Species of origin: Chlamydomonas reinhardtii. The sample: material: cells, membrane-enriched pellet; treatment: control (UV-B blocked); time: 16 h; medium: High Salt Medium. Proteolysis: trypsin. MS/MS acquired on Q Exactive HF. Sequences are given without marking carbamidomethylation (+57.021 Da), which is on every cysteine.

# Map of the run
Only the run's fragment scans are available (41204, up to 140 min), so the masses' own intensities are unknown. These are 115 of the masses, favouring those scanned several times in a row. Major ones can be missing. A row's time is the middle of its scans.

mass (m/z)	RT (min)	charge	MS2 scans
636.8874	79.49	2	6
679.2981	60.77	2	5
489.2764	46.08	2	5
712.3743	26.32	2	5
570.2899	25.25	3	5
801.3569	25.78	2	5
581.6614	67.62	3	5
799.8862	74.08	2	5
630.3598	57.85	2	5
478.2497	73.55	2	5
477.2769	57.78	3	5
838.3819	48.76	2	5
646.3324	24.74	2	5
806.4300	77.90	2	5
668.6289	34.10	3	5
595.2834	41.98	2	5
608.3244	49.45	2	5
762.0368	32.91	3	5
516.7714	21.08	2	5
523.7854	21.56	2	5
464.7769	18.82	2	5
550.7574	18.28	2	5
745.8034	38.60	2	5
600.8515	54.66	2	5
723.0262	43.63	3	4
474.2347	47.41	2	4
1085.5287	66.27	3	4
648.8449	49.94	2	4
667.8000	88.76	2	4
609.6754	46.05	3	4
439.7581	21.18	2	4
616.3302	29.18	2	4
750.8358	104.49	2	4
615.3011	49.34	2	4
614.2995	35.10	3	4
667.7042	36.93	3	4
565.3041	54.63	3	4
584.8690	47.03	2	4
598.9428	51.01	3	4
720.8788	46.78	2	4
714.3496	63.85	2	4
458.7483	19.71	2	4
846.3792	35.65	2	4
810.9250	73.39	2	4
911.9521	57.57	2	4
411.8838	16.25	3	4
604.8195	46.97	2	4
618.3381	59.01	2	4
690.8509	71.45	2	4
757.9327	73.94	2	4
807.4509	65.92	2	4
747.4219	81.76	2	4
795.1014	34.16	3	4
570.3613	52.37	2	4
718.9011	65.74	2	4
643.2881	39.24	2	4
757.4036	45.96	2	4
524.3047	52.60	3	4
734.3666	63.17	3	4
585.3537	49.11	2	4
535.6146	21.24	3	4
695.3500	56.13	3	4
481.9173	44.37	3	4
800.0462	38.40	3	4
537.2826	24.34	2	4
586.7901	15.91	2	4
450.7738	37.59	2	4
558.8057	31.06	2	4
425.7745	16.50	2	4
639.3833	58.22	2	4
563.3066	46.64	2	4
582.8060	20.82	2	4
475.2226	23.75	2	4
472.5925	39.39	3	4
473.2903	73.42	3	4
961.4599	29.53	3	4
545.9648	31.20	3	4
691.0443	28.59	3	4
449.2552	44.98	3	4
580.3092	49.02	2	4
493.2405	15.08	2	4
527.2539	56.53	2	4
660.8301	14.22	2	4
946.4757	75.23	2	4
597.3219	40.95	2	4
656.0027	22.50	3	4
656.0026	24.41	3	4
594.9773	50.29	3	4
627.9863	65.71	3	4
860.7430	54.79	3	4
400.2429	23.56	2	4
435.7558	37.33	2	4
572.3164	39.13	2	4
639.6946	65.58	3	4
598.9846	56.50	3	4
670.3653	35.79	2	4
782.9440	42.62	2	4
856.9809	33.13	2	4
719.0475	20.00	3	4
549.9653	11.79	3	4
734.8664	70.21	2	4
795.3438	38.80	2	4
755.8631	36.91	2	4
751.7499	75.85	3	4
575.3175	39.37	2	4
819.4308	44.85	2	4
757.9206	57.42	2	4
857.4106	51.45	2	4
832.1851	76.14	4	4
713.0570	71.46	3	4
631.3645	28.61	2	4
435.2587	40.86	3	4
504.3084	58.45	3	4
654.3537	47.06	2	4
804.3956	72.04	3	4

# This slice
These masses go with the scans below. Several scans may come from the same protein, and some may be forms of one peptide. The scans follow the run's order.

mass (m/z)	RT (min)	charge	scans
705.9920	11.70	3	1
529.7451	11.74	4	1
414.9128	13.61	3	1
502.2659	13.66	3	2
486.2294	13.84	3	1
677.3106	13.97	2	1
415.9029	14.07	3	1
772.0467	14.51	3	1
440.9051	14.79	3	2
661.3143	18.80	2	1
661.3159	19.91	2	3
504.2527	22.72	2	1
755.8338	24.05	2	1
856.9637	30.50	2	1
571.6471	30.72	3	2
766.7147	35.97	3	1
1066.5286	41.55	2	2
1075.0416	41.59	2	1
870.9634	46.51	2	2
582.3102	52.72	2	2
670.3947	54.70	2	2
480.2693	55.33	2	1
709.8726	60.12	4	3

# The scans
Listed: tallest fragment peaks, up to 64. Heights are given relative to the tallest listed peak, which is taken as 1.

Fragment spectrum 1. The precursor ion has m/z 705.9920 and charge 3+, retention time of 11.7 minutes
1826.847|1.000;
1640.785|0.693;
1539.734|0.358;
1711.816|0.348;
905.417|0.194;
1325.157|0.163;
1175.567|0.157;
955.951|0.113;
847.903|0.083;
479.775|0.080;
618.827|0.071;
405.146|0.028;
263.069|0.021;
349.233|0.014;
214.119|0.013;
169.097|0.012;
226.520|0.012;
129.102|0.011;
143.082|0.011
Candidates, best first:
1. AAM[Oxidation]DATTSDYDREKLQER: 0.90
Source protein: Mitochondrial chaperonin 60 (cpn60C, I2FKQ9)
Labelled peaks:
1826.847|1.000 = y15;
1640.785|0.693 = y13;
1539.734|0.358 = y12;
1711.816|0.348 = y14;
905.417|0.194 = y15-NH3++;
1325.157|0.163 = ?;
1175.567|0.157 = ?;
955.951|0.113 = ?;
847.903|0.083 = y14-NH3++;
479.775|0.080 = y7++;
618.827|0.071 = y9++;
405.146|0.028 = b4;
263.069|0.021 = internal M[Oxidation]D;
349.233|0.014 = ?;
214.119|0.013 = ?;
169.097|0.012 = ?;
226.520|0.012 = ?;
129.102|0.011 = ?;
143.082|0.011 = b2

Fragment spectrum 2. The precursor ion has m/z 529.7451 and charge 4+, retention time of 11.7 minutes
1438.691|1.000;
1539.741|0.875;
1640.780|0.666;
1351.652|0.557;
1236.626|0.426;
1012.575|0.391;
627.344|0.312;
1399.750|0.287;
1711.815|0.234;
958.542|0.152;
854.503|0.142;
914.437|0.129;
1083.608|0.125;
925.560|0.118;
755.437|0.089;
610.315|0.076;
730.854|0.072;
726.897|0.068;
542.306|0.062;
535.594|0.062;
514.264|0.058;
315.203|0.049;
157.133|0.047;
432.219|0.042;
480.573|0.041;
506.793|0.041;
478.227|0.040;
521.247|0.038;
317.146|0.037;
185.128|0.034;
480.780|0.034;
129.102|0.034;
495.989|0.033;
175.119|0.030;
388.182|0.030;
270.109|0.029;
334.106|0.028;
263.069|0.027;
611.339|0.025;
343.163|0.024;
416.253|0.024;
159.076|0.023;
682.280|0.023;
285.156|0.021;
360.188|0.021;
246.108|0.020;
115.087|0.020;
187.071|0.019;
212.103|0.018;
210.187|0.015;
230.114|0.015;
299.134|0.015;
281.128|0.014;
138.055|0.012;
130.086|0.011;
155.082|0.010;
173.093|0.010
The same neutral mass as scan 1, at another charge and at about the same time. The peaks in common include scan 1's y12, y13 and y14.
Candidates, best first:
1. AAM[Oxidation]DATTSDYDREKLQER: 0.99
Source protein: Mitochondrial chaperonin 60 (cpn60C, I2FKQ9)
Labelled peaks:
1438.691|1.000 = y11;
1539.741|0.875 = y12;
1640.780|0.666 = y13;
1351.652|0.557 = y10;
1236.626|0.426 = y9;
1012.575|0.391 = ?;
627.344|0.312 = ?;
1399.750|0.287 = ?;
1711.815|0.234 = y14;
958.542|0.152 = y7;
854.503|0.142 = ?;
914.437|0.129 = ?;
1083.608|0.125 = ?;
925.560|0.118 = ?;
755.437|0.089 = ?;
610.315|0.076 = y9-NH3++;
730.854|0.072 = ?;
726.897|0.068 = ?;
542.306|0.062 = ?;
535.594|0.062 = ?;
514.264|0.058 = ?;
315.203|0.049 = ?;
157.133|0.047 = ?;
432.219|0.042 = y3;
480.573|0.041 = ?;
506.793|0.041 = ?;
478.227|0.040 = ?;
521.247|0.038 = ?;
317.146|0.037 = ?;
185.128|0.034 = ?;
480.780|0.034 = ?;
129.102|0.034 = ?;
495.989|0.033 = ?;
175.119|0.030 = y1;
388.182|0.030 = ?;
270.109|0.029 = ?;
334.106|0.028 = internal AM[Oxidation]D;
263.069|0.027 = internal M[Oxidation]D;
611.339|0.025 = ?;
343.163|0.024 = ?;
416.253|0.024 = ?;
159.076|0.023 = internal DA-CO;
682.280|0.023 = ?;
285.156|0.021 = ?;
360.188|0.021 = ?;
246.108|0.020 = ?;
115.087|0.020 = a2;
187.071|0.019 = internal DA;
212.103|0.018 = ?;
210.187|0.015 = ?;
230.114|0.015 = ?;
299.134|0.015 = ?;
281.128|0.014 = ?;
138.055|0.012 = ?;
130.086|0.011 = ?;
155.082|0.010 = internal AT-H2O;
173.093|0.010 = internal AT

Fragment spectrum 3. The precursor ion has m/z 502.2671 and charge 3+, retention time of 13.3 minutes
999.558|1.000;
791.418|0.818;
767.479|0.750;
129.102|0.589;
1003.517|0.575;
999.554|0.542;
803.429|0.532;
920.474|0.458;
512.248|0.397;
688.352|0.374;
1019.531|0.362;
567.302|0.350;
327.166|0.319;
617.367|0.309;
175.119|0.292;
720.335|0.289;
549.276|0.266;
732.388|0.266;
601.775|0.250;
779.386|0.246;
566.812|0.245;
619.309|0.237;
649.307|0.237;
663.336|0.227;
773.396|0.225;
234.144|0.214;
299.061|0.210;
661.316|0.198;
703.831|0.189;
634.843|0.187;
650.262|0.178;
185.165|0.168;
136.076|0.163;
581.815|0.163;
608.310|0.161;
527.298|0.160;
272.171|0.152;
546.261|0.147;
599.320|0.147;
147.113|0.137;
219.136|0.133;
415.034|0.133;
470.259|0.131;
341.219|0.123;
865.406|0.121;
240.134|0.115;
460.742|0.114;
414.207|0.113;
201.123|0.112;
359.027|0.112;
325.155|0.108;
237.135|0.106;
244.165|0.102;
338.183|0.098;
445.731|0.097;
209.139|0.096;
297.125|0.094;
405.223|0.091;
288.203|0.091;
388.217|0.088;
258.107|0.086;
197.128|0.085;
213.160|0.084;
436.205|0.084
Candidates, best first:
1. ESGVIVEKNLSDSK: 0.99
Source protein: ATP synthase subunit beta, chloroplastic (atpB, P06541)
Labelled peaks:
999.558|1.000 = ?;
791.418|0.818 = y7;
767.479|0.750 = ?;
129.102|0.589 = y1-H2O;
1003.517|0.575 = ?;
999.554|0.542 = ?;
803.429|0.532 = ?;
920.474|0.458 = y8;
512.248|0.397 = ?;
688.352|0.374 = ?;
1019.531|0.362 = y9;
567.302|0.350 = ?;
327.166|0.319 = ?;
617.367|0.309 = ?;
175.119|0.292 = ?;
720.335|0.289 = ?;
549.276|0.266 = ?;
732.388|0.266 = ?;
601.775|0.250 = ?;
779.386|0.246 = ?;
566.812|0.245 = y10++;
619.309|0.237 = ?;
649.307|0.237 = ?;
663.336|0.227 = y6;
773.396|0.225 = ?;
234.144|0.214 = y2;
299.061|0.210 = ?;
661.316|0.198 = ?;
703.831|0.189 = ?;
634.843|0.187 = ?;
650.262|0.178 = ?;
185.165|0.168 = ?;
136.076|0.163 = ?;
581.815|0.163 = ?;
608.310|0.161 = ?;
527.298|0.160 = ?;
272.171|0.152 = ?;
546.261|0.147 = ?;
599.320|0.147 = ?;
147.113|0.137 = y1;
219.136|0.133 = ?;
415.034|0.133 = ?;
470.259|0.131 = ?;
341.219|0.123 = ?;
865.406|0.121 = ?;
240.134|0.115 = ?;
460.742|0.114 = y8++;
414.207|0.113 = ?;
201.123|0.112 = ?;
359.027|0.112 = ?;
325.155|0.108 = ?;
237.135|0.106 = ?;
244.165|0.102 = ?;
338.183|0.098 = ?;
445.731|0.097 = ?;
209.139|0.096 = ?;
297.125|0.094 = ?;
405.223|0.091 = ?;
288.203|0.091 = ?;
388.217|0.088 = ?;
258.107|0.086 = ?;
197.128|0.085 = ?;
213.160|0.084 = ?;
436.205|0.084 = y4

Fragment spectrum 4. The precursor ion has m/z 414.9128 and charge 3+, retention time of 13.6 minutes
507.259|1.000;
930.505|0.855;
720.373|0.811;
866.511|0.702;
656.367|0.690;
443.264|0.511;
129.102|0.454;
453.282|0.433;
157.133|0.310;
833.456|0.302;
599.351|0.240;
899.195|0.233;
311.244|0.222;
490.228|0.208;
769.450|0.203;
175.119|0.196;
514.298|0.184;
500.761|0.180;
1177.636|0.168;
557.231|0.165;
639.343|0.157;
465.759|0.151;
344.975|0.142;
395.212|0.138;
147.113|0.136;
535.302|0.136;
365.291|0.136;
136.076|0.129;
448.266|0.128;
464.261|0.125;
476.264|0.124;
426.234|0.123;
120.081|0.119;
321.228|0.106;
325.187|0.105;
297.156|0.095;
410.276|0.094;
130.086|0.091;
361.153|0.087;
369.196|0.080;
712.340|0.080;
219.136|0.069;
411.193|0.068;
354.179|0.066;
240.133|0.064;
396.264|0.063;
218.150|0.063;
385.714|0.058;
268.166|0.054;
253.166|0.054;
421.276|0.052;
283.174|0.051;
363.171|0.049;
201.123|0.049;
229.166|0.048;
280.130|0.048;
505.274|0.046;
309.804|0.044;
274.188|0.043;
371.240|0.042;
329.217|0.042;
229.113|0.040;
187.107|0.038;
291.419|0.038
Candidates, best first:
1. AIKPLGGVNM[Oxidation]VK: 0.90
Source protein: formate C-acetyltransferase (CHLRE_01g044800v5, A0A2K3E7P1)
Labelled peaks:
507.259|1.000 = y4;
930.505|0.855 = y9;
720.373|0.811 = y7;
866.511|0.702 = y9-CH4SO;
656.367|0.690 = ?;
443.264|0.511 = y4-CH4SO;
129.102|0.454 = y1-H2O;
453.282|0.433 = ?;
157.133|0.310 = a2;
833.456|0.302 = y8;
599.351|0.240 = y6-CH4SO;
899.195|0.233 = ?;
311.244|0.222 = ?;
490.228|0.208 = y4-NH3;
769.450|0.203 = ?;
175.119|0.196 = ?;
514.298|0.184 = ?;
500.761|0.180 = ?;
1177.636|0.168 = ?;
557.231|0.165 = ?;
639.343|0.157 = ?;
465.759|0.151 = y9++;
344.975|0.142 = ?;
395.212|0.138 = ?;
147.113|0.136 = y1;
535.302|0.136 = ?;
365.291|0.136 = ?;
136.076|0.129 = ?;
448.266|0.128 = ?;
464.261|0.125 = ?;
476.264|0.124 = ?;
426.234|0.123 = ?;
120.081|0.119 = ?;
321.228|0.106 = ?;
325.187|0.105 = internal PLGG;
297.156|0.095 = ?;
410.276|0.094 = b4;
130.086|0.091 = y1-NH3;
361.153|0.087 = internal VNM[Oxidation];
369.196|0.080 = ?;
712.340|0.080 = ?;
219.136|0.069 = ?;
411.193|0.068 = ?;
354.179|0.066 = ?;
240.133|0.064 = ?;
396.264|0.063 = ?;
218.150|0.063 = ?;
385.714|0.058 = ?;
268.166|0.054 = internal PLG;
253.166|0.054 = ?;
421.276|0.052 = ?;
283.174|0.051 = ?;
363.171|0.049 = ?;
201.123|0.049 = ?;
229.166|0.048 = ?;
280.130|0.048 = ?;
505.274|0.046 = ?;
309.804|0.044 = ?;
274.188|0.043 = ?;
371.240|0.042 = ?;
329.217|0.042 = y3-CH4SO;
229.113|0.040 = ?;
187.107|0.038 = ?;
291.419|0.038 = ?

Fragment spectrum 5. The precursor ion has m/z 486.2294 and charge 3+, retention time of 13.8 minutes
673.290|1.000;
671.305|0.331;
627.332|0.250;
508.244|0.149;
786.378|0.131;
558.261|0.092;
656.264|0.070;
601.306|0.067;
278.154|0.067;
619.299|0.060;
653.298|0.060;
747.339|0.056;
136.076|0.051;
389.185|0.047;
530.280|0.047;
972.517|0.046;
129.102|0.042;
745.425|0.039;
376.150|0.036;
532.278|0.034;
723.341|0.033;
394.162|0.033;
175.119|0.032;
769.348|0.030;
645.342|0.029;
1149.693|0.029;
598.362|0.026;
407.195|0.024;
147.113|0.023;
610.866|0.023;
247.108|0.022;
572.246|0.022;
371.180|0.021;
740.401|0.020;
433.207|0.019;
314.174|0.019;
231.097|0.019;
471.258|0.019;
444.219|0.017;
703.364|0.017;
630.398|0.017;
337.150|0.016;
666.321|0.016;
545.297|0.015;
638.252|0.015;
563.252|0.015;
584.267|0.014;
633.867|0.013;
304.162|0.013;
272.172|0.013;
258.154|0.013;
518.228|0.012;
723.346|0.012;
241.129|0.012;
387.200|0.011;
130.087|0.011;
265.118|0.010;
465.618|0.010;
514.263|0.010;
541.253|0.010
Candidates, best first:
1. TREGNDLYTEMK: 0.99
Source protein: ATP synthase subunit beta, chloroplastic (atpB, P06541)
Labelled peaks:
673.290|1.000 = b6;
671.305|0.331 = y5;
627.332|0.250 = ?;
508.244|0.149 = y4;
786.378|0.131 = b7;
558.261|0.092 = b5;
656.264|0.070 = b6-NH3;
601.306|0.067 = ?;
278.154|0.067 = y2;
619.299|0.060 = ?;
653.298|0.060 = y5-H2O;
747.339|0.056 = ?;
136.076|0.051 = immonium Y;
389.185|0.047 = y3-H2O;
530.280|0.047 = ?;
972.517|0.046 = ?;
129.102|0.042 = y1-H2O;
745.425|0.039 = ?;
376.150|0.036 = internal YTE-H2O;
532.278|0.034 = ?;
723.341|0.033 = ?;
394.162|0.033 = internal YTE;
175.119|0.032 = ?;
769.348|0.030 = b7-NH3;
645.342|0.029 = ?;
1149.693|0.029 = ?;
598.362|0.026 = ?;
407.195|0.024 = y3;
147.113|0.023 = y1;
610.866|0.023 = ?;
247.108|0.022 = internal YT-H2O;
572.246|0.022 = ?;
371.180|0.021 = ?;
740.401|0.020 = ?;
433.207|0.019 = ?;
314.174|0.019 = ?;
231.097|0.019 = internal TE;
471.258|0.019 = ?;
444.219|0.017 = b4;
703.364|0.017 = ?;
630.398|0.017 = ?;
337.150|0.016 = b6++;
666.321|0.016 = ?;
545.297|0.015 = ?;
638.252|0.015 = ?;
563.252|0.015 = ?;
584.267|0.014 = ?;
633.867|0.013 = ?;
304.162|0.013 = ?;
272.172|0.013 = ?;
258.154|0.013 = b2;
518.228|0.012 = ?;
723.346|0.012 = ?;
241.129|0.012 = b2-NH3;
387.200|0.011 = b3;
130.087|0.011 = y1-NH3;
265.118|0.010 = internal YT;
465.618|0.010 = ?;
514.263|0.010 = ?;
541.253|0.010 = ?

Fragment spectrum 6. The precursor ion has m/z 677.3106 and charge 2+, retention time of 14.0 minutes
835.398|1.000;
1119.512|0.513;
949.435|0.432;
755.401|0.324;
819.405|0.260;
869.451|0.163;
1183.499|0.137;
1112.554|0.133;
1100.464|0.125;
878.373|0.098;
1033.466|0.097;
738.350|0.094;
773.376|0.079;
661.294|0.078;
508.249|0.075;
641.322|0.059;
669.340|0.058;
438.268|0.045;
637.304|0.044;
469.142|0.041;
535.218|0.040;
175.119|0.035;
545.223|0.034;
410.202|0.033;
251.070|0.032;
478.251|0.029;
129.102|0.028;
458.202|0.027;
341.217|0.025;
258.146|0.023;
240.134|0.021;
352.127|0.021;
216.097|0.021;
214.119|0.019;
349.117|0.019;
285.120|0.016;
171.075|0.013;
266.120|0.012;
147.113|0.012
Candidates, best first:
1. AVSM[Oxidation]NPTEGLM[Dioxidation]R: 0.85
Source protein: ATP synthase subunit beta, chloroplastic (atpB, P06541)
Labelled peaks:
835.398|1.000 = y7;
1119.512|0.513 = y10-CH4SO;
949.435|0.432 = y8;
755.401|0.324 = ?;
819.405|0.260 = ?;
869.451|0.163 = ?;
1183.499|0.137 = y10;
1112.554|0.133 = ?;
1100.464|0.125 = ?;
878.373|0.098 = ?;
1033.466|0.097 = ?;
738.350|0.094 = y6;
773.376|0.079 = ?;
661.294|0.078 = ?;
508.249|0.075 = y4;
641.322|0.059 = ?;
669.340|0.058 = ?;
438.268|0.045 = ?;
637.304|0.044 = y5;
469.142|0.041 = ?;
535.218|0.040 = ?;
175.119|0.035 = y1;
545.223|0.034 = ?;
410.202|0.033 = ?;
251.070|0.032 = ?;
478.251|0.029 = ?;
129.102|0.028 = ?;
458.202|0.027 = ?;
341.217|0.025 = ?;
258.146|0.023 = b3;
240.134|0.021 = b3-H2O;
352.127|0.021 = ?;
216.097|0.021 = ?;
214.119|0.019 = ?;
349.117|0.019 = internal SM[Oxidation]N;
285.120|0.016 = ?;
171.075|0.013 = ?;
266.120|0.012 = ?;
147.113|0.012 = ?

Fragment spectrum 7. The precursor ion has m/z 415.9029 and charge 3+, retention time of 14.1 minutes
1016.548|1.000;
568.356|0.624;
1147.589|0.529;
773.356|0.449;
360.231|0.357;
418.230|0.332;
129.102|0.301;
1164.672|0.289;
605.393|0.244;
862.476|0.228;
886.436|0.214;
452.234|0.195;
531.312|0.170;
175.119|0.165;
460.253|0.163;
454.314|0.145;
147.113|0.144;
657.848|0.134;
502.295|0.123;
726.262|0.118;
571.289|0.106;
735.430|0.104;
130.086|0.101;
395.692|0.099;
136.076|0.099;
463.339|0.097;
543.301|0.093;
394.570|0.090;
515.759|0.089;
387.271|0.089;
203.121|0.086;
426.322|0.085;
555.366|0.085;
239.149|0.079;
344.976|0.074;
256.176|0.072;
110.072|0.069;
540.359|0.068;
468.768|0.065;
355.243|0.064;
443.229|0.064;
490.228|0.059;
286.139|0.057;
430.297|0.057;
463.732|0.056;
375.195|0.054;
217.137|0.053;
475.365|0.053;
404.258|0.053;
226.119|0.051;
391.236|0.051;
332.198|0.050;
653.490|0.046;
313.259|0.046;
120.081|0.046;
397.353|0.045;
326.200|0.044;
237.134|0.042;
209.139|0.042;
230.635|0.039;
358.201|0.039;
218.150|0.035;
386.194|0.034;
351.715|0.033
Candidates, best first:
1. VRVVNM[Oxidation]LDGVK: 0.99
Source protein: Large ribosomal subunit protein uL6 alpha-beta domain-containing protein (CHLRE_12g494050v5, A8JDP4)
Labelled peaks:
1016.548|1.000 = ?;
568.356|0.624 = b5;
1147.589|0.529 = ?;
773.356|0.449 = ?;
360.231|0.357 = ?;
418.230|0.332 = y4;
129.102|0.301 = y1-H2O;
1164.672|0.289 = ?;
605.393|0.244 = ?;
862.476|0.228 = ?;
886.436|0.214 = ?;
452.234|0.195 = ?;
531.312|0.170 = y5;
175.119|0.165 = ?;
460.253|0.163 = ?;
454.314|0.145 = b4;
147.113|0.144 = y1;
657.848|0.134 = ?;
502.295|0.123 = ?;
726.262|0.118 = ?;
571.289|0.106 = ?;
735.430|0.104 = ?;
130.086|0.101 = y1-NH3;
395.692|0.099 = ?;
136.076|0.099 = ?;
463.339|0.097 = ?;
543.301|0.093 = ?;
394.570|0.090 = prec-CH4SO+++;
515.759|0.089 = ?;
387.271|0.089 = ?;
203.121|0.086 = ?;
426.322|0.085 = a4;
555.366|0.085 = ?;
239.149|0.079 = b2-NH3;
344.976|0.074 = ?;
256.176|0.072 = b2;
110.072|0.069 = ?;
540.359|0.068 = a5;
468.768|0.065 = ?;
355.243|0.064 = b3;
443.229|0.064 = ?;
490.228|0.059 = ?;
286.139|0.057 = internal LDG;
430.297|0.057 = ?;
463.732|0.056 = ?;
375.195|0.054 = ?;
217.137|0.053 = ?;
475.365|0.053 = ?;
404.258|0.053 = ?;
226.119|0.051 = ?;
391.236|0.051 = ?;
332.198|0.050 = ?;
653.490|0.046 = ?;
313.259|0.046 = ?;
120.081|0.046 = b2-NH3++;
397.353|0.045 = ?;
326.200|0.044 = ?;
237.134|0.042 = ?;
209.139|0.042 = ?;
230.635|0.039 = ?;
358.201|0.039 = b6++;
218.150|0.035 = ?;
386.194|0.034 = ?;
351.715|0.033 = ?

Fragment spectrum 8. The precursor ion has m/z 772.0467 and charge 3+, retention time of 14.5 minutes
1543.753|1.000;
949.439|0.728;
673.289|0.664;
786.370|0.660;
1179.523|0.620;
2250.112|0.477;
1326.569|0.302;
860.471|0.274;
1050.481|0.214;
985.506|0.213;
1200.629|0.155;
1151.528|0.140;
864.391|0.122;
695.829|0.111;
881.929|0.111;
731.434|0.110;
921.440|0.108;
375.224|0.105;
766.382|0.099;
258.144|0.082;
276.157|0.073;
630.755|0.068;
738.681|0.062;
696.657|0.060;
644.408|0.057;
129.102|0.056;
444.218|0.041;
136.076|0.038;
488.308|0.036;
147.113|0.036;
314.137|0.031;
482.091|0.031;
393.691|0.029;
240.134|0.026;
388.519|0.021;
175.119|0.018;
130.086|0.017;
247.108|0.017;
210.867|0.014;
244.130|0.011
Against scan 5, this peptide measures about 857.45 Da heavier. Shared peaks include that scan's b4, b6, b7 and y1.
Candidates, best first:
1. TREGNDLYTEM[Oxidation]KESGVIVEK: 0.99
Source protein: ATP synthase subunit beta, chloroplastic (atpB, P06541)
Labelled peaks:
1543.753|1.000 = ?;
949.439|0.728 = b8;
673.289|0.664 = b6;
786.370|0.660 = b7;
1179.523|0.620 = b10;
2250.112|0.477 = ?;
1326.569|0.302 = b11;
860.471|0.274 = y8;
1050.481|0.214 = b9;
985.506|0.213 = ?;
1200.629|0.155 = ?;
1151.528|0.140 = a10;
864.391|0.122 = b15++;
695.829|0.111 = ?;
881.929|0.111 = ?;
731.434|0.110 = y7;
921.440|0.108 = a8;
375.224|0.105 = y3;
766.382|0.099 = prec-NH3+++;
258.144|0.082 = y2-H2O;
276.157|0.073 = y2;
630.755|0.068 = ?;
738.681|0.062 = ?;
696.657|0.060 = ?;
644.408|0.057 = y6;
129.102|0.056 = y1-H2O;
444.218|0.041 = b4;
136.076|0.038 = immonium Y;
488.308|0.036 = y4;
147.113|0.036 = y1;
314.137|0.031 = ?;
482.091|0.031 = ?;
393.691|0.029 = b7++;
240.134|0.026 = ?;
388.519|0.021 = ?;
175.119|0.018 = ?;
130.086|0.017 = y1-NH3;
247.108|0.017 = ?;
210.867|0.014 = ?;
244.130|0.011 = internal SGV

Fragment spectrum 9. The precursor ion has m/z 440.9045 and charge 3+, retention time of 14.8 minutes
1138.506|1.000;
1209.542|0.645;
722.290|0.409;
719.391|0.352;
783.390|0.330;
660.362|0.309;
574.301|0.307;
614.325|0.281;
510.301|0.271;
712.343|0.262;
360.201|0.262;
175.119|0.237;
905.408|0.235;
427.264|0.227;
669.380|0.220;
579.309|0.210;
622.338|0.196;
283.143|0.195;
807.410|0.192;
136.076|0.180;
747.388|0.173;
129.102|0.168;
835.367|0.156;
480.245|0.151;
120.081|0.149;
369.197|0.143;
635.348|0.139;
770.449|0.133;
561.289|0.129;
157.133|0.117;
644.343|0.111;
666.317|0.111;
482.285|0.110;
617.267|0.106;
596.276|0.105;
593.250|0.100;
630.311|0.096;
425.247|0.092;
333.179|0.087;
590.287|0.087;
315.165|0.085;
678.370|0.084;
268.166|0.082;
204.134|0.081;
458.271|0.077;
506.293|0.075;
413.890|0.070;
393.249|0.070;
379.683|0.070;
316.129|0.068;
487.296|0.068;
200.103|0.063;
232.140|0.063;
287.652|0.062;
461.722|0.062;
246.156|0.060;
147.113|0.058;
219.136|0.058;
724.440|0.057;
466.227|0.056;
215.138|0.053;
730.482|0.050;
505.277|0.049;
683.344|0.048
Candidates, best first:
1. KLNAM[Oxidation]PAVFEGK: 0.90
Source protein: amidophosphoribosyltransferase (CHLRE_05g234638v5, A0A2K3DSL4)
Labelled peaks:
1138.506|1.000 = ?;
1209.542|0.645 = ?;
722.290|0.409 = ?;
719.391|0.352 = ?;
783.390|0.330 = ?;
660.362|0.309 = ?;
574.301|0.307 = b5;
614.325|0.281 = ?;
510.301|0.271 = b5-CH4SO;
712.343|0.262 = ?;
360.201|0.262 = ?;
175.119|0.237 = ?;
905.408|0.235 = ?;
427.264|0.227 = b4;
669.380|0.220 = ?;
579.309|0.210 = y5;
622.338|0.196 = ?;
283.143|0.195 = ?;
807.410|0.192 = ?;
136.076|0.180 = ?;
747.388|0.173 = ?;
129.102|0.168 = y1-H2O;
835.367|0.156 = ?;
480.245|0.151 = y4;
120.081|0.149 = immonium F;
369.197|0.143 = ?;
635.348|0.139 = ?;
770.449|0.133 = ?;
561.289|0.129 = ?;
157.133|0.117 = ?;
644.343|0.111 = ?;
666.317|0.111 = ?;
482.285|0.110 = ?;
617.267|0.106 = ?;
596.276|0.105 = ?;
593.250|0.100 = ?;
630.311|0.096 = ?;
425.247|0.092 = ?;
333.179|0.087 = y3;
590.287|0.087 = ?;
315.165|0.085 = y3-H2O;
678.370|0.084 = ?;
268.166|0.082 = ?;
204.134|0.081 = y2;
458.271|0.077 = ?;
506.293|0.075 = ?;
413.890|0.070 = ?;
393.249|0.070 = ?;
379.683|0.070 = ?;
316.129|0.068 = ?;
487.296|0.068 = ?;
200.103|0.063 = ?;
232.140|0.063 = ?;
287.652|0.062 = b5++;
461.722|0.062 = ?;
246.156|0.060 = ?;
147.113|0.058 = y1;
219.136|0.058 = ?;
724.440|0.057 = ?;
466.227|0.056 = ?;
215.138|0.053 = ?;
730.482|0.050 = ?;
505.277|0.049 = ?;
683.344|0.048 = ?
Likely interfering peptide: LASEDEERAFR/3 at m/z 441.55, with y1 175.119, y5 678.370, y6 807.410, y9 1138.506, y10 1209.542

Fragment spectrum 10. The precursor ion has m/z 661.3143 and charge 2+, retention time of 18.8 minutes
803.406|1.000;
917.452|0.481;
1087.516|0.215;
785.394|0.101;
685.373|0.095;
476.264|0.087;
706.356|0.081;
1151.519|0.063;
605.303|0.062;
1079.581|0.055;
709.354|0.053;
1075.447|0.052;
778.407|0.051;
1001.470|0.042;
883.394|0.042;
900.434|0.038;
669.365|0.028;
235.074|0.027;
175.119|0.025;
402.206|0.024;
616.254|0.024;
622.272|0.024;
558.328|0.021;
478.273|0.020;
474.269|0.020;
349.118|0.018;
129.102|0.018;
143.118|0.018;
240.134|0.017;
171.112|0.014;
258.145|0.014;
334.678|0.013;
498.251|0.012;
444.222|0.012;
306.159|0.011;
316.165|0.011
Relative to scan 6, the neutral mass is about 31.99 Da lighter. Shared peaks include that scan's b3 and y1. Moved by the same mass: that scan's y4 to 476.264, y5 to 605.303, y6 to 706.356, y7 to 803.406, y8 to 917.452.
Candidates, best first:
1. AVSM[Oxidation]NPTEGLMR: 0.99
Source protein: ATP synthase subunit beta, chloroplastic (atpB, P06541)
Labelled peaks:
803.406|1.000 = y7;
917.452|0.481 = y8;
1087.516|0.215 = y10-CH4SO;
785.394|0.101 = y7-H2O;
685.373|0.095 = ?;
476.264|0.087 = y4;
706.356|0.081 = y6;
1151.519|0.063 = y10;
605.303|0.062 = y5;
1079.581|0.055 = ?;
709.354|0.053 = ?;
1075.447|0.052 = ?;
778.407|0.051 = ?;
1001.470|0.042 = ?;
883.394|0.042 = ?;
900.434|0.038 = y8-NH3;
669.365|0.028 = ?;
235.074|0.027 = internal SM[Oxidation];
175.119|0.025 = y1;
402.206|0.024 = y7++;
616.254|0.024 = ?;
622.272|0.024 = ?;
558.328|0.021 = ?;
478.273|0.020 = ?;
474.269|0.020 = ?;
349.118|0.018 = internal SM[Oxidation]N;
129.102|0.018 = ?;
143.118|0.018 = a2;
240.134|0.017 = b3-H2O;
171.112|0.014 = b2;
258.145|0.014 = b3;
334.678|0.013 = ?;
498.251|0.012 = internal PTEGL;
444.222|0.012 = ?;
306.159|0.011 = y2;
316.165|0.011 = ?

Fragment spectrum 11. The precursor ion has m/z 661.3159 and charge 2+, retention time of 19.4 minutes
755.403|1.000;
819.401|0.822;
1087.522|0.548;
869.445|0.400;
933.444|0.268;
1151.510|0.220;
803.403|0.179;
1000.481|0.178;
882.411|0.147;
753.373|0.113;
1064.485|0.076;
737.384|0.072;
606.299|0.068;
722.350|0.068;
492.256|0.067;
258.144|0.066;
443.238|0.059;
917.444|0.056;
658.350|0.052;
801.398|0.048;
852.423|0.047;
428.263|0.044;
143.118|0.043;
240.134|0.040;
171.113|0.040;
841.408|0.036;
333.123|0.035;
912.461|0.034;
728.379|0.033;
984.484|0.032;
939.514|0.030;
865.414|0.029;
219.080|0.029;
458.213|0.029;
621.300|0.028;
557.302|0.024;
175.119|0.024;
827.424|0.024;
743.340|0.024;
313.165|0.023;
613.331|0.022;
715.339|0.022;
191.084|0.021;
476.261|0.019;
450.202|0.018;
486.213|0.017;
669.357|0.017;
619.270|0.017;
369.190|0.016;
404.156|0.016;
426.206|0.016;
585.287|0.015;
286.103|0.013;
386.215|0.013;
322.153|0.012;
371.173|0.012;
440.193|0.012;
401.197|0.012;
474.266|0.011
Same precursor as scan 10. A modification may sit on another residue here, which would move the fragments between the two sites. The peaks in common include that scan's b2, b3, y1 and y10.
Candidates, best first:
1. AVSMNPTEGLM[Oxidation]R: 0.99
Source protein: ATP synthase subunit beta, chloroplastic (atpB, P06541)
Labelled peaks:
755.403|1.000 = y7-CH4SO;
819.401|0.822 = y7;
1087.522|0.548 = y10-CH4SO;
869.445|0.400 = y8-CH4SO;
933.444|0.268 = y8;
1151.510|0.220 = y10;
803.403|0.179 = ?;
1000.481|0.178 = b10;
882.411|0.147 = ?;
753.373|0.113 = ?;
1064.485|0.076 = y9;
737.384|0.072 = ?;
606.299|0.068 = ?;
722.350|0.068 = y6;
492.256|0.067 = y4;
258.144|0.066 = b3;
443.238|0.059 = ?;
917.444|0.056 = ?;
658.350|0.052 = y6-CH4SO;
801.398|0.048 = y7-H2O;
852.423|0.047 = ?;
428.263|0.044 = y4-CH4SO;
143.118|0.043 = a2;
240.134|0.040 = b3-H2O;
171.113|0.040 = b2;
841.408|0.036 = ?;
333.123|0.035 = internal SMN;
912.461|0.034 = ?;
728.379|0.033 = ?;
984.484|0.032 = ?;
939.514|0.030 = ?;
865.414|0.029 = ?;
219.080|0.029 = ?;
458.213|0.029 = ?;
621.300|0.028 = y5;
557.302|0.024 = y5-CH4SO;
175.119|0.024 = y1;
827.424|0.024 = ?;
743.340|0.024 = ?;
313.165|0.023 = ?;
613.331|0.022 = ?;
715.339|0.022 = ?;
191.084|0.021 = ?;
476.261|0.019 = ?;
450.202|0.018 = ?;
486.213|0.017 = ?;
669.357|0.017 = ?;
619.270|0.017 = ?;
369.190|0.016 = ?;
404.156|0.016 = ?;
426.206|0.016 = ?;
585.287|0.015 = ?;
286.103|0.013 = ?;
386.215|0.013 = ?;
322.153|0.012 = y2;
371.173|0.012 = b4-H2O;
440.193|0.012 = ?;
401.197|0.012 = y7-H2O++;
474.266|0.011 = ?

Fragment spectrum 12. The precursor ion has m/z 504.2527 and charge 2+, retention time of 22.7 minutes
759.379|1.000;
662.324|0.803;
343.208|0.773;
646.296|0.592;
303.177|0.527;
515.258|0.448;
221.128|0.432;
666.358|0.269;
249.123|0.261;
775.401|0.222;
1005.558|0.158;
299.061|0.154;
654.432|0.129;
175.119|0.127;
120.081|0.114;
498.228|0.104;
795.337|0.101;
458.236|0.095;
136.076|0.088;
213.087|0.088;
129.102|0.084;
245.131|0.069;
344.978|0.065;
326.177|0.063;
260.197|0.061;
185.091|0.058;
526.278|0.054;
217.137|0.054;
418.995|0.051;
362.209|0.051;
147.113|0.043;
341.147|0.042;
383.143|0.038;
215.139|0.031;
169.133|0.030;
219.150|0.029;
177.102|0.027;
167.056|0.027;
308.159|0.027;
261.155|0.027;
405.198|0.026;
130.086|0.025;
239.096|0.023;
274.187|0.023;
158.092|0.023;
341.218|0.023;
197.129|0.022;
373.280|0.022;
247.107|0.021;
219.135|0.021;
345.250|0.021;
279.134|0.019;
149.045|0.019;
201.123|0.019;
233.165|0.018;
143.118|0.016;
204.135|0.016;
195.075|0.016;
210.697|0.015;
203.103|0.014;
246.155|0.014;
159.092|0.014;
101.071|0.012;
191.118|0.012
Candidates, best first:
1. TFIMPDQR: 0.98
Source protein: amidophosphoribosyltransferase (CHLRE_05g234638v5, A0A2K3DSL4)
Labelled peaks:
759.379|1.000 = y6;
662.324|0.803 = ?;
343.208|0.773 = ?;
646.296|0.592 = y5;
303.177|0.527 = y2;
515.258|0.448 = y4;
221.128|0.432 = a2;
666.358|0.269 = ?;
249.123|0.261 = b2;
775.401|0.222 = ?;
1005.558|0.158 = ?;
299.061|0.154 = ?;
654.432|0.129 = ?;
175.119|0.127 = y1;
120.081|0.114 = immonium F;
498.228|0.104 = y4-NH3;
795.337|0.101 = ?;
458.236|0.095 = ?;
136.076|0.088 = ?;
213.087|0.088 = internal PD;
129.102|0.084 = ?;
245.131|0.069 = internal IM;
344.978|0.065 = ?;
326.177|0.063 = ?;
260.197|0.061 = ?;
185.091|0.058 = internal PD-CO;
526.278|0.054 = ?;
217.137|0.054 = internal IM-CO;
418.995|0.051 = ?;
362.209|0.051 = b3;
147.113|0.043 = ?;
341.147|0.042 = internal PDQ;
383.143|0.038 = ?;
215.139|0.031 = ?;
169.133|0.030 = ?;
219.150|0.029 = ?;
177.102|0.027 = ?;
167.056|0.027 = ?;
308.159|0.027 = ?;
261.155|0.027 = ?;
405.198|0.026 = ?;
130.086|0.025 = ?;
239.096|0.023 = ?;
274.187|0.023 = ?;
158.092|0.023 = y1-NH3;
341.218|0.023 = ?;
197.129|0.022 = ?;
373.280|0.022 = ?;
247.107|0.021 = ?;
219.135|0.021 = ?;
345.250|0.021 = ?;
279.134|0.019 = ?;
149.045|0.019 = ?;
201.123|0.019 = ?;
233.165|0.018 = ?;
143.118|0.016 = ?;
204.135|0.016 = ?;
195.075|0.016 = ?;
210.697|0.015 = ?;
203.103|0.014 = ?;
246.155|0.014 = ?;
159.092|0.014 = ?;
101.071|0.012 = immonium Q;
191.118|0.012 = ?

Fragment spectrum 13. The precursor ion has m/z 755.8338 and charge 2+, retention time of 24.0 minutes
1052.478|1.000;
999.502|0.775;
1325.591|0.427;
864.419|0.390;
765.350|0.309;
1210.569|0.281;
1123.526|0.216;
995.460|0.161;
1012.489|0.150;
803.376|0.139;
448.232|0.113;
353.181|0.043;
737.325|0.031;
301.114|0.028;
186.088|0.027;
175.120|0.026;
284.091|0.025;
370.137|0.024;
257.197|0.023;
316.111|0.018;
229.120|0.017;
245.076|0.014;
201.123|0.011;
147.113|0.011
Candidates, best first:
1. GQDSAGMVTTDWSR: 0.99
Source protein: amidophosphoribosyltransferase (CHLRE_05g234638v5, A0A2K3DSL4)
Labelled peaks:
1052.478|1.000 = y9;
999.502|0.775 = ?;
1325.591|0.427 = y12;
864.419|0.390 = y7;
765.350|0.309 = y6;
1210.569|0.281 = y11;
1123.526|0.216 = y10;
995.460|0.161 = y8;
1012.489|0.150 = ?;
803.376|0.139 = ?;
448.232|0.113 = y3;
353.181|0.043 = ?;
737.325|0.031 = ?;
301.114|0.028 = b3;
186.088|0.027 = b2;
175.120|0.026 = y1;
284.091|0.025 = b3-NH3;
370.137|0.024 = b4-H2O;
257.197|0.023 = ?;
316.111|0.018 = ?;
229.120|0.017 = ?;
245.076|0.014 = ?;
201.123|0.011 = internal VT;
147.113|0.011 = ?

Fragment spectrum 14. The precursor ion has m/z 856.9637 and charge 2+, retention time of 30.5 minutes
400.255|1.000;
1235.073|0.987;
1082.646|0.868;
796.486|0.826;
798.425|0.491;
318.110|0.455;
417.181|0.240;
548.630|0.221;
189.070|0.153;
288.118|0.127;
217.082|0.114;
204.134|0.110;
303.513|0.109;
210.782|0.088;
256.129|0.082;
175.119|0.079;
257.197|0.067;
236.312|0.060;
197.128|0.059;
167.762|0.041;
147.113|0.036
Candidates, best first:
1. GMEVVDTGKPLSVPVGK: 0.99
Source protein: ATP synthase subunit beta, chloroplastic (atpB, P06541)
Labelled peaks:
400.255|1.000 = y4;
1235.073|0.987 = ?;
1082.646|0.868 = y11;
796.486|0.826 = y8;
798.425|0.491 = ?;
318.110|0.455 = b3;
417.181|0.240 = b4;
548.630|0.221 = ?;
189.070|0.153 = b2;
288.118|0.127 = ?;
217.082|0.114 = internal DT;
204.134|0.110 = y2;
303.513|0.109 = ?;
210.782|0.088 = ?;
256.129|0.082 = ?;
175.119|0.079 = ?;
257.197|0.067 = ?;
236.312|0.060 = ?;
197.128|0.059 = internal VP;
167.762|0.041 = ?;
147.113|0.036 = y1

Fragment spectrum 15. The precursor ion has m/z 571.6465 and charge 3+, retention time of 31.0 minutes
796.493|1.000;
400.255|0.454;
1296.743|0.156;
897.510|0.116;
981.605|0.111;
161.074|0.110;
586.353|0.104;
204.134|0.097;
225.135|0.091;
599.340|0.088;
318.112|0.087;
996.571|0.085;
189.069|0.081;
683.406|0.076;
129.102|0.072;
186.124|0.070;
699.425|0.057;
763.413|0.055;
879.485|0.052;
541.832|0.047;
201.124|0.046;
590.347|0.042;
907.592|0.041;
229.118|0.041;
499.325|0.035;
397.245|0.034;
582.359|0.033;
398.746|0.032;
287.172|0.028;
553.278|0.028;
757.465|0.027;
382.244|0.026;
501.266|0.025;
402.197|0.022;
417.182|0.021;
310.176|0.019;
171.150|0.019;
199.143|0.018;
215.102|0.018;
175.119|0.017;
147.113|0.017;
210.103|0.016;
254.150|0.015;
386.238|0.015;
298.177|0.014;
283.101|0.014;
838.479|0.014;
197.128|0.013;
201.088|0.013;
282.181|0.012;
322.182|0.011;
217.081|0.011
Same neutral mass as scan 14, in a different charge state and at about the same time. Recurring here: scan 14's b2, b3, b4, y1, y2, y4 and y8.
Candidates, best first:
1. GMEVVDTGKPLSVPVGK: 0.99
Source protein: ATP synthase subunit beta, chloroplastic (atpB, P06541)
Labelled peaks:
796.493|1.000 = y8;
400.255|0.454 = y4;
1296.743|0.156 = y13;
897.510|0.116 = ?;
981.605|0.111 = y10;
161.074|0.110 = a2;
586.353|0.104 = y6;
204.134|0.097 = y2;
225.135|0.091 = ?;
599.340|0.088 = y12++;
318.112|0.087 = b3;
996.571|0.085 = ?;
189.069|0.081 = b2;
683.406|0.076 = ?;
129.102|0.072 = y1-H2O;
186.124|0.070 = y2-H2O;
699.425|0.057 = ?;
763.413|0.055 = ?;
879.485|0.052 = ?;
541.832|0.047 = y11++;
201.124|0.046 = internal LS;
590.347|0.042 = y12-H2O++;
907.592|0.041 = ?;
229.118|0.041 = internal EV;
499.325|0.035 = y5;
397.245|0.034 = internal PLSV;
582.359|0.033 = ?;
398.746|0.032 = y8++;
287.172|0.028 = internal TGK;
553.278|0.028 = ?;
757.465|0.027 = ?;
382.244|0.026 = y4-H2O;
501.266|0.025 = ?;
402.197|0.022 = internal DTGK;
417.182|0.021 = b4;
310.176|0.019 = ?;
171.150|0.019 = internal VV-CO;
199.143|0.018 = internal VV;
215.102|0.018 = internal VD;
175.119|0.017 = ?;
147.113|0.017 = y1;
210.103|0.016 = ?;
254.150|0.015 = internal PVG;
386.238|0.015 = ?;
298.177|0.014 = internal PLS;
283.101|0.014 = ?;
838.479|0.014 = ?;
197.128|0.013 = internal VP;
201.088|0.013 = ?;
282.181|0.012 = ?;
322.182|0.011 = ?;
217.081|0.011 = internal DT

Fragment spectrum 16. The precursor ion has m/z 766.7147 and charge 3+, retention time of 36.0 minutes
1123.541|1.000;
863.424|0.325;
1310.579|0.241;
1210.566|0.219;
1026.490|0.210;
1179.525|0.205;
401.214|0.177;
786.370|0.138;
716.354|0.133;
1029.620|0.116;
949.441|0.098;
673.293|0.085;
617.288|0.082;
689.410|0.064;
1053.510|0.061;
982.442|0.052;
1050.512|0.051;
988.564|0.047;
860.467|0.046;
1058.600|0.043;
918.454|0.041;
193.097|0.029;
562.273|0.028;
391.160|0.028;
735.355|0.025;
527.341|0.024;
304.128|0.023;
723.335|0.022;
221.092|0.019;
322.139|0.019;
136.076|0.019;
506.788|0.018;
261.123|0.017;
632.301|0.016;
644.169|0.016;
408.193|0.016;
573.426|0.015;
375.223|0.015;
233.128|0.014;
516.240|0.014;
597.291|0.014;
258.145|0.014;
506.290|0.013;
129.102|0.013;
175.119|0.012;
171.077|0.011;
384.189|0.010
Against scan 8, this peptide measures about 16.00 Da lighter. Shared peaks include scan 8's b6, b7, b8, b10, y3 and y8. Moved by the same mass: scan 8's b11 to 1310.579.
Candidates, best first:
1. TREGNDLYTEMKESGVIVEK: 0.90
Source protein: ATP synthase subunit beta, chloroplastic (atpB, P06541)
Labelled peaks:
1123.541|1.000 = ?;
863.424|0.325 = ?;
1310.579|0.241 = b11;
1210.566|0.219 = ?;
1026.490|0.210 = ?;
1179.525|0.205 = b10;
401.214|0.177 = ?;
786.370|0.138 = b7;
716.354|0.133 = ?;
1029.620|0.116 = ?;
949.441|0.098 = b8;
673.293|0.085 = b6;
617.288|0.082 = ?;
689.410|0.064 = ?;
1053.510|0.061 = ?;
982.442|0.052 = ?;
1050.512|0.051 = ?;
988.564|0.047 = y9;
860.467|0.046 = y8;
1058.600|0.043 = ?;
918.454|0.041 = ?;
193.097|0.029 = ?;
562.273|0.028 = ?;
391.160|0.028 = ?;
735.355|0.025 = ?;
527.341|0.024 = ?;
304.128|0.023 = ?;
723.335|0.022 = ?;
221.092|0.019 = ?;
322.139|0.019 = ?;
136.076|0.019 = immonium Y;
506.788|0.018 = ?;
261.123|0.017 = ?;
632.301|0.016 = ?;
644.169|0.016 = ?;
408.193|0.016 = ?;
573.426|0.015 = ?;
375.223|0.015 = y3;
233.128|0.014 = ?;
516.240|0.014 = ?;
597.291|0.014 = ?;
258.145|0.014 = y2-H2O;
506.290|0.013 = ?;
129.102|0.013 = y1-H2O;
175.119|0.012 = ?;
171.077|0.011 = ?;
384.189|0.010 = ?

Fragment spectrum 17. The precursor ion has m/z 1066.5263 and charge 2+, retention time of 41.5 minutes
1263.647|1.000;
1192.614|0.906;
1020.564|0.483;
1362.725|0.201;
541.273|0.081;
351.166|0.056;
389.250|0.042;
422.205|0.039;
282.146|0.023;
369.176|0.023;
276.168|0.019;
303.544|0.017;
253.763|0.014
Candidates, best first:
1. [Gln->pyro-Glu]-QVASATNDVAGDGTTTATVLTR: 0.90
Source protein: Mitochondrial chaperonin 60 (cpn60C, I2FKQ9)
Labelled peaks:
1263.647|1.000 = y13;
1192.614|0.906 = y12;
1020.564|0.483 = y10;
1362.725|0.201 = y14;
541.273|0.081 = ?;
351.166|0.056 = b4-H2O;
389.250|0.042 = y3;
422.205|0.039 = b5-H2O;
282.146|0.023 = b3;
369.176|0.023 = b4;
276.168|0.019 = y2;
303.544|0.017 = ?;
253.763|0.014 = ?

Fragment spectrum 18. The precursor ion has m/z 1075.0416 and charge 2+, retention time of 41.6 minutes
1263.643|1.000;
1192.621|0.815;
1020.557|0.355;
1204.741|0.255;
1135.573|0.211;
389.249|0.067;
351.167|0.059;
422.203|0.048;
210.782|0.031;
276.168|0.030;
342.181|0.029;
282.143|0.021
Against scan 17, this peptide measures about 17.03 Da heavier. Recurring here: scan 17's y2, y3, y10, y12 and y13.
Candidates, best first:
1. QVASATNDVAGDGTTTATVLTR: 0.90
Source protein: Mitochondrial chaperonin 60 (cpn60C, I2FKQ9)
Labelled peaks:
1263.643|1.000 = y13;
1192.621|0.815 = y12;
1020.557|0.355 = y10;
1204.741|0.255 = ?;
1135.573|0.211 = y11;
389.249|0.067 = y3;
351.167|0.059 = ?;
422.203|0.048 = ?;
210.782|0.031 = ?;
276.168|0.030 = y2;
342.181|0.029 = ?;
282.143|0.021 = b3-NH3

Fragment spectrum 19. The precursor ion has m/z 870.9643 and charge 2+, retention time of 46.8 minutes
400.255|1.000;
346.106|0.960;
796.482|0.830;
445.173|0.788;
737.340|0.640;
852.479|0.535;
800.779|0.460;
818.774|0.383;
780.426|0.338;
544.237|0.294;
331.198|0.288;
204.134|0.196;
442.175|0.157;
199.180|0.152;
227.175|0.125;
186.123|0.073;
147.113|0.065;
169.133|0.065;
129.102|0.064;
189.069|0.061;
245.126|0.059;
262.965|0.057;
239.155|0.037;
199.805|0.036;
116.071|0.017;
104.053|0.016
Candidates, best first:
1. [Formyl]-GMEVVDTGKPLSVPVGK: 0.40
Source protein: ATP synthase subunit beta, chloroplastic (atpB, P06541), if the peptide is right
Labelled peaks:
400.255|1.000 = y4;
346.106|0.960 = b3;
796.482|0.830 = y8;
445.173|0.788 = b4;
737.340|0.640 = ?;
852.479|0.535 = ?;
800.779|0.460 = ?;
818.774|0.383 = ?;
780.426|0.338 = ?;
544.237|0.294 = b5;
331.198|0.288 = ?;
204.134|0.196 = y2;
442.175|0.157 = ?;
199.180|0.152 = ?;
227.175|0.125 = ?;
186.123|0.073 = y2-H2O;
147.113|0.065 = y1;
169.133|0.065 = ?;
129.102|0.064 = y1-H2O;
189.069|0.061 = a2;
245.126|0.059 = ?;
262.965|0.057 = ?;
239.155|0.037 = ?;
199.805|0.036 = ?;
116.071|0.017 = ?;
104.053|0.016 = immonium M

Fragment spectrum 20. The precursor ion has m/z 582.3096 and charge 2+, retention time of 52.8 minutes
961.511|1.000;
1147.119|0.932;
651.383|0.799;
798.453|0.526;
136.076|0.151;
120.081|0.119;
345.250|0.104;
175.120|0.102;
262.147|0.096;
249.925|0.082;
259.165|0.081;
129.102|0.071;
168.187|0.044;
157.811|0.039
Candidates, best first:
1. TTYFTYLVR: 0.99
Source protein: PX domain-containing protein (CHLRE_07g326450v5, A0A2K3DJJ2)
Labelled peaks:
961.511|1.000 = y7;
1147.119|0.932 = ?;
651.383|0.799 = y5;
798.453|0.526 = y6;
136.076|0.151 = immonium Y;
120.081|0.119 = immonium F;
345.250|0.104 = ?;
175.120|0.102 = y1;
262.147|0.096 = ?;
249.925|0.082 = ?;
259.165|0.081 = ?;
129.102|0.071 = ?;
168.187|0.044 = ?;
157.811|0.039 = ?

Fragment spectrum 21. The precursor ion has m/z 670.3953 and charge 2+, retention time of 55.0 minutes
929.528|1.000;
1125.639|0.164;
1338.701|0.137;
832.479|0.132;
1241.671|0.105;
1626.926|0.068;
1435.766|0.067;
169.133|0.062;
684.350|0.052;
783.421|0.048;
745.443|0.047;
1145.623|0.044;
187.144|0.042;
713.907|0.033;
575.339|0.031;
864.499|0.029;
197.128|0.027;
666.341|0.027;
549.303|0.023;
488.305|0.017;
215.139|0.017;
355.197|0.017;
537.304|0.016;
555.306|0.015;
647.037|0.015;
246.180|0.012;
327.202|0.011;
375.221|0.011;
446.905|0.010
Candidates, best first:
1. TLPVPSGISIEVK: 0.99
Source protein: Large ribosomal subunit protein uL6 alpha-beta domain-containing protein (CHLRE_12g494050v5, A8JDP4)
Labelled peaks:
929.528|1.000 = y9;
1125.639|0.164 = y11;
1338.701|0.137 = ?;
832.479|0.132 = y8;
1241.671|0.105 = ?;
1626.926|0.068 = ?;
1435.766|0.067 = ?;
169.133|0.062 = ?;
684.350|0.052 = ?;
783.421|0.048 = ?;
745.443|0.047 = y7;
1145.623|0.044 = ?;
187.144|0.042 = a2;
713.907|0.033 = ?;
575.339|0.031 = y5;
864.499|0.029 = ?;
197.128|0.027 = b2-H2O;
666.341|0.027 = ?;
549.303|0.023 = ?;
488.305|0.017 = y4;
215.139|0.017 = b2;
355.197|0.017 = internal PSGI;
537.304|0.016 = ?;
555.306|0.015 = ?;
647.037|0.015 = ?;
246.180|0.012 = y2;
327.202|0.011 = ?;
375.221|0.011 = y3;
446.905|0.010 = ?

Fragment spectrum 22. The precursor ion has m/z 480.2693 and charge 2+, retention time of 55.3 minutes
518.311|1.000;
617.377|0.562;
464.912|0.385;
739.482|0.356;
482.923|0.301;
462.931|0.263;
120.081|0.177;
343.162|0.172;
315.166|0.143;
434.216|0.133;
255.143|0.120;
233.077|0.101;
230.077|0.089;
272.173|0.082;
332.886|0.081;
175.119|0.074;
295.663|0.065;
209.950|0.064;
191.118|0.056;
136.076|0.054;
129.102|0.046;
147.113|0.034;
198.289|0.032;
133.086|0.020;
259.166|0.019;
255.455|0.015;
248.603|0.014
Candidates, best first: unknown

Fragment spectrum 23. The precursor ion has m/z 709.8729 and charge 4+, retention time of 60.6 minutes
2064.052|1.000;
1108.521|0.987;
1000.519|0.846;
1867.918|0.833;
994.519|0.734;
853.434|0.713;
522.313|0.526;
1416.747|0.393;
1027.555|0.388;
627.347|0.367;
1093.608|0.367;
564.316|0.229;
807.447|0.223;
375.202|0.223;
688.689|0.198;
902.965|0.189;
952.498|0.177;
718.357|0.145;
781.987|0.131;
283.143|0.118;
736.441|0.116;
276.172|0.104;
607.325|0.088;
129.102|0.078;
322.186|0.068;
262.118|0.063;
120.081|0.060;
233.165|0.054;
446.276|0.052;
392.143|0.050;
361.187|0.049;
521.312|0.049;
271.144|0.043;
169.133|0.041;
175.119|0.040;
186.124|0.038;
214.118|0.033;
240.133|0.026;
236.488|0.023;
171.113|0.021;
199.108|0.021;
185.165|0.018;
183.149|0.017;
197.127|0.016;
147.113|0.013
Candidates, best first:
1. IFNVLGEPVDNM[Oxidation]GNVKVEETLPIHR: 0.90
Source protein: ATP synthase subunit beta, chloroplastic (atpB, P06541)
Labelled peaks:
2064.052|1.000 = y18;
1108.521|0.987 = ?;
1000.519|0.846 = ?;
1867.918|0.833 = y16;
994.519|0.734 = ?;
853.434|0.713 = ?;
522.313|0.526 = y4;
1416.747|0.393 = ?;
1027.555|0.388 = ?;
627.347|0.367 = b6-NH3;
1093.608|0.367 = y9;
564.316|0.229 = ?;
807.447|0.223 = ?;
375.202|0.223 = b3;
688.689|0.198 = y18+++;
902.965|0.189 = ?;
952.498|0.177 = ?;
718.357|0.145 = ?;
781.987|0.131 = ?;
283.143|0.118 = ?;
736.441|0.116 = y6;
276.172|0.104 = ?;
607.325|0.088 = ?;
129.102|0.078 = ?;
322.186|0.068 = ?;
262.118|0.063 = internal FN;
120.081|0.060 = immonium F;
233.165|0.054 = a2;
446.276|0.052 = ?;
392.143|0.050 = ?;
361.187|0.049 = internal FNV;
521.312|0.049 = ?;
271.144|0.043 = ?;
169.133|0.041 = internal PV-CO;
175.119|0.040 = y1;
186.124|0.038 = internal NV-CO;
214.118|0.033 = internal NV;
240.133|0.026 = ?;
236.488|0.023 = ?;
171.113|0.021 = internal LG;
199.108|0.021 = ?;
185.165|0.018 = ?;
183.149|0.017 = ?;
197.127|0.016 = internal PV;
147.113|0.013 = ?

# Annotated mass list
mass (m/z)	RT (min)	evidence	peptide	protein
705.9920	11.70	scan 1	AAM[Oxidation]DATTSDYDREKLQER	cpn60C
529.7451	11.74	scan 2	AAM[Oxidation]DATTSDYDREKLQER	cpn60C
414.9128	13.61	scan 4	AIKPLGGVNM[Oxidation]VK	formate C-acetyltransferase (A0A2K3E7P1)
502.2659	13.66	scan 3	ESGVIVEKNLSDSK	atpB
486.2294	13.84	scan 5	TREGNDLYTEMK	atpB
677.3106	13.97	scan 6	AVSM[Oxidation]NPTEGLM[Dioxidation]R	atpB
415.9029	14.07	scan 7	VRVVNM[Oxidation]LDGVK	Large ribosomal subunit protein uL6 alpha-beta domain-containing protein (A8JDP4)
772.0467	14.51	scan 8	TREGNDLYTEM[Oxidation]KESGVIVEK	atpB
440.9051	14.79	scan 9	KLNAM[Oxidation]PAVFEGK	amidophosphoribosyltransferase (A0A2K3DSL4)
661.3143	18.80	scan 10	AVSM[Oxidation]NPTEGLMR	atpB
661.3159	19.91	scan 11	AVSMNPTEGLM[Oxidation]R	atpB
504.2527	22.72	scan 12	TFIMPDQR	amidophosphoribosyltransferase (A0A2K3DSL4)
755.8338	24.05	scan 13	GQDSAGMVTTDWSR	amidophosphoribosyltransferase (A0A2K3DSL4)
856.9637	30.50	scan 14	GMEVVDTGKPLSVPVGK	atpB
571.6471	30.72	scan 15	GMEVVDTGKPLSVPVGK	atpB
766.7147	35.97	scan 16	TREGNDLYTEMKESGVIVEK	atpB
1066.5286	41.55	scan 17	[Gln->pyro-Glu]-QVASATNDVAGDGTTTATVLTR	cpn60C
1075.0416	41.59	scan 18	QVASATNDVAGDGTTTATVLTR	cpn60C
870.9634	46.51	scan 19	[Formyl]-GMEVVDTGKPLSVPVGK (only a guess)	atpB, if the peptide is right
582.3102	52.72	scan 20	TTYFTYLVR	PX domain-containing protein (A0A2K3DJJ2)
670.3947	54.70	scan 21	TLPVPSGISIEVK	Large ribosomal subunit protein uL6 alpha-beta domain-containing protein (A8JDP4)
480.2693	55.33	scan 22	unknown	-
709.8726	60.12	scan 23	IFNVLGEPVDNM[Oxidation]GNVKVEETLPIHR	atpB

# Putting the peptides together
- Scans 1, 2, 17 and 18: 2 peptides of Mitochondrial chaperonin 60 (cpn60C, I2FKQ9). These scans cover residues 103-124 and 378-395 of its 571 residues.
- Scans 3, 5, 6, 8, 10, 11, 14, 15, 16 and 23: 6 peptides of ATP synthase subunit beta, chloroplastic (atpB, P06541). These scans cover residues 66-94, 100-124 and 196-221 of its 481 residues. Scan 19 may belong here too.
- Scans 7 and 21: 2 peptides of Large ribosomal subunit protein uL6 alpha-beta domain-containing protein (CHLRE_12g494050v5, A8JDP4). These scans cover residues 9-21 and 124-134 of its 191 residues.
- Scans 9, 12 and 13: 3 peptides of amidophosphoribosyltransferase (CHLRE_05g234638v5, A0A2K3DSL4). These scans cover residues 108-121, 423-430 and 439-450 of its 598 residues.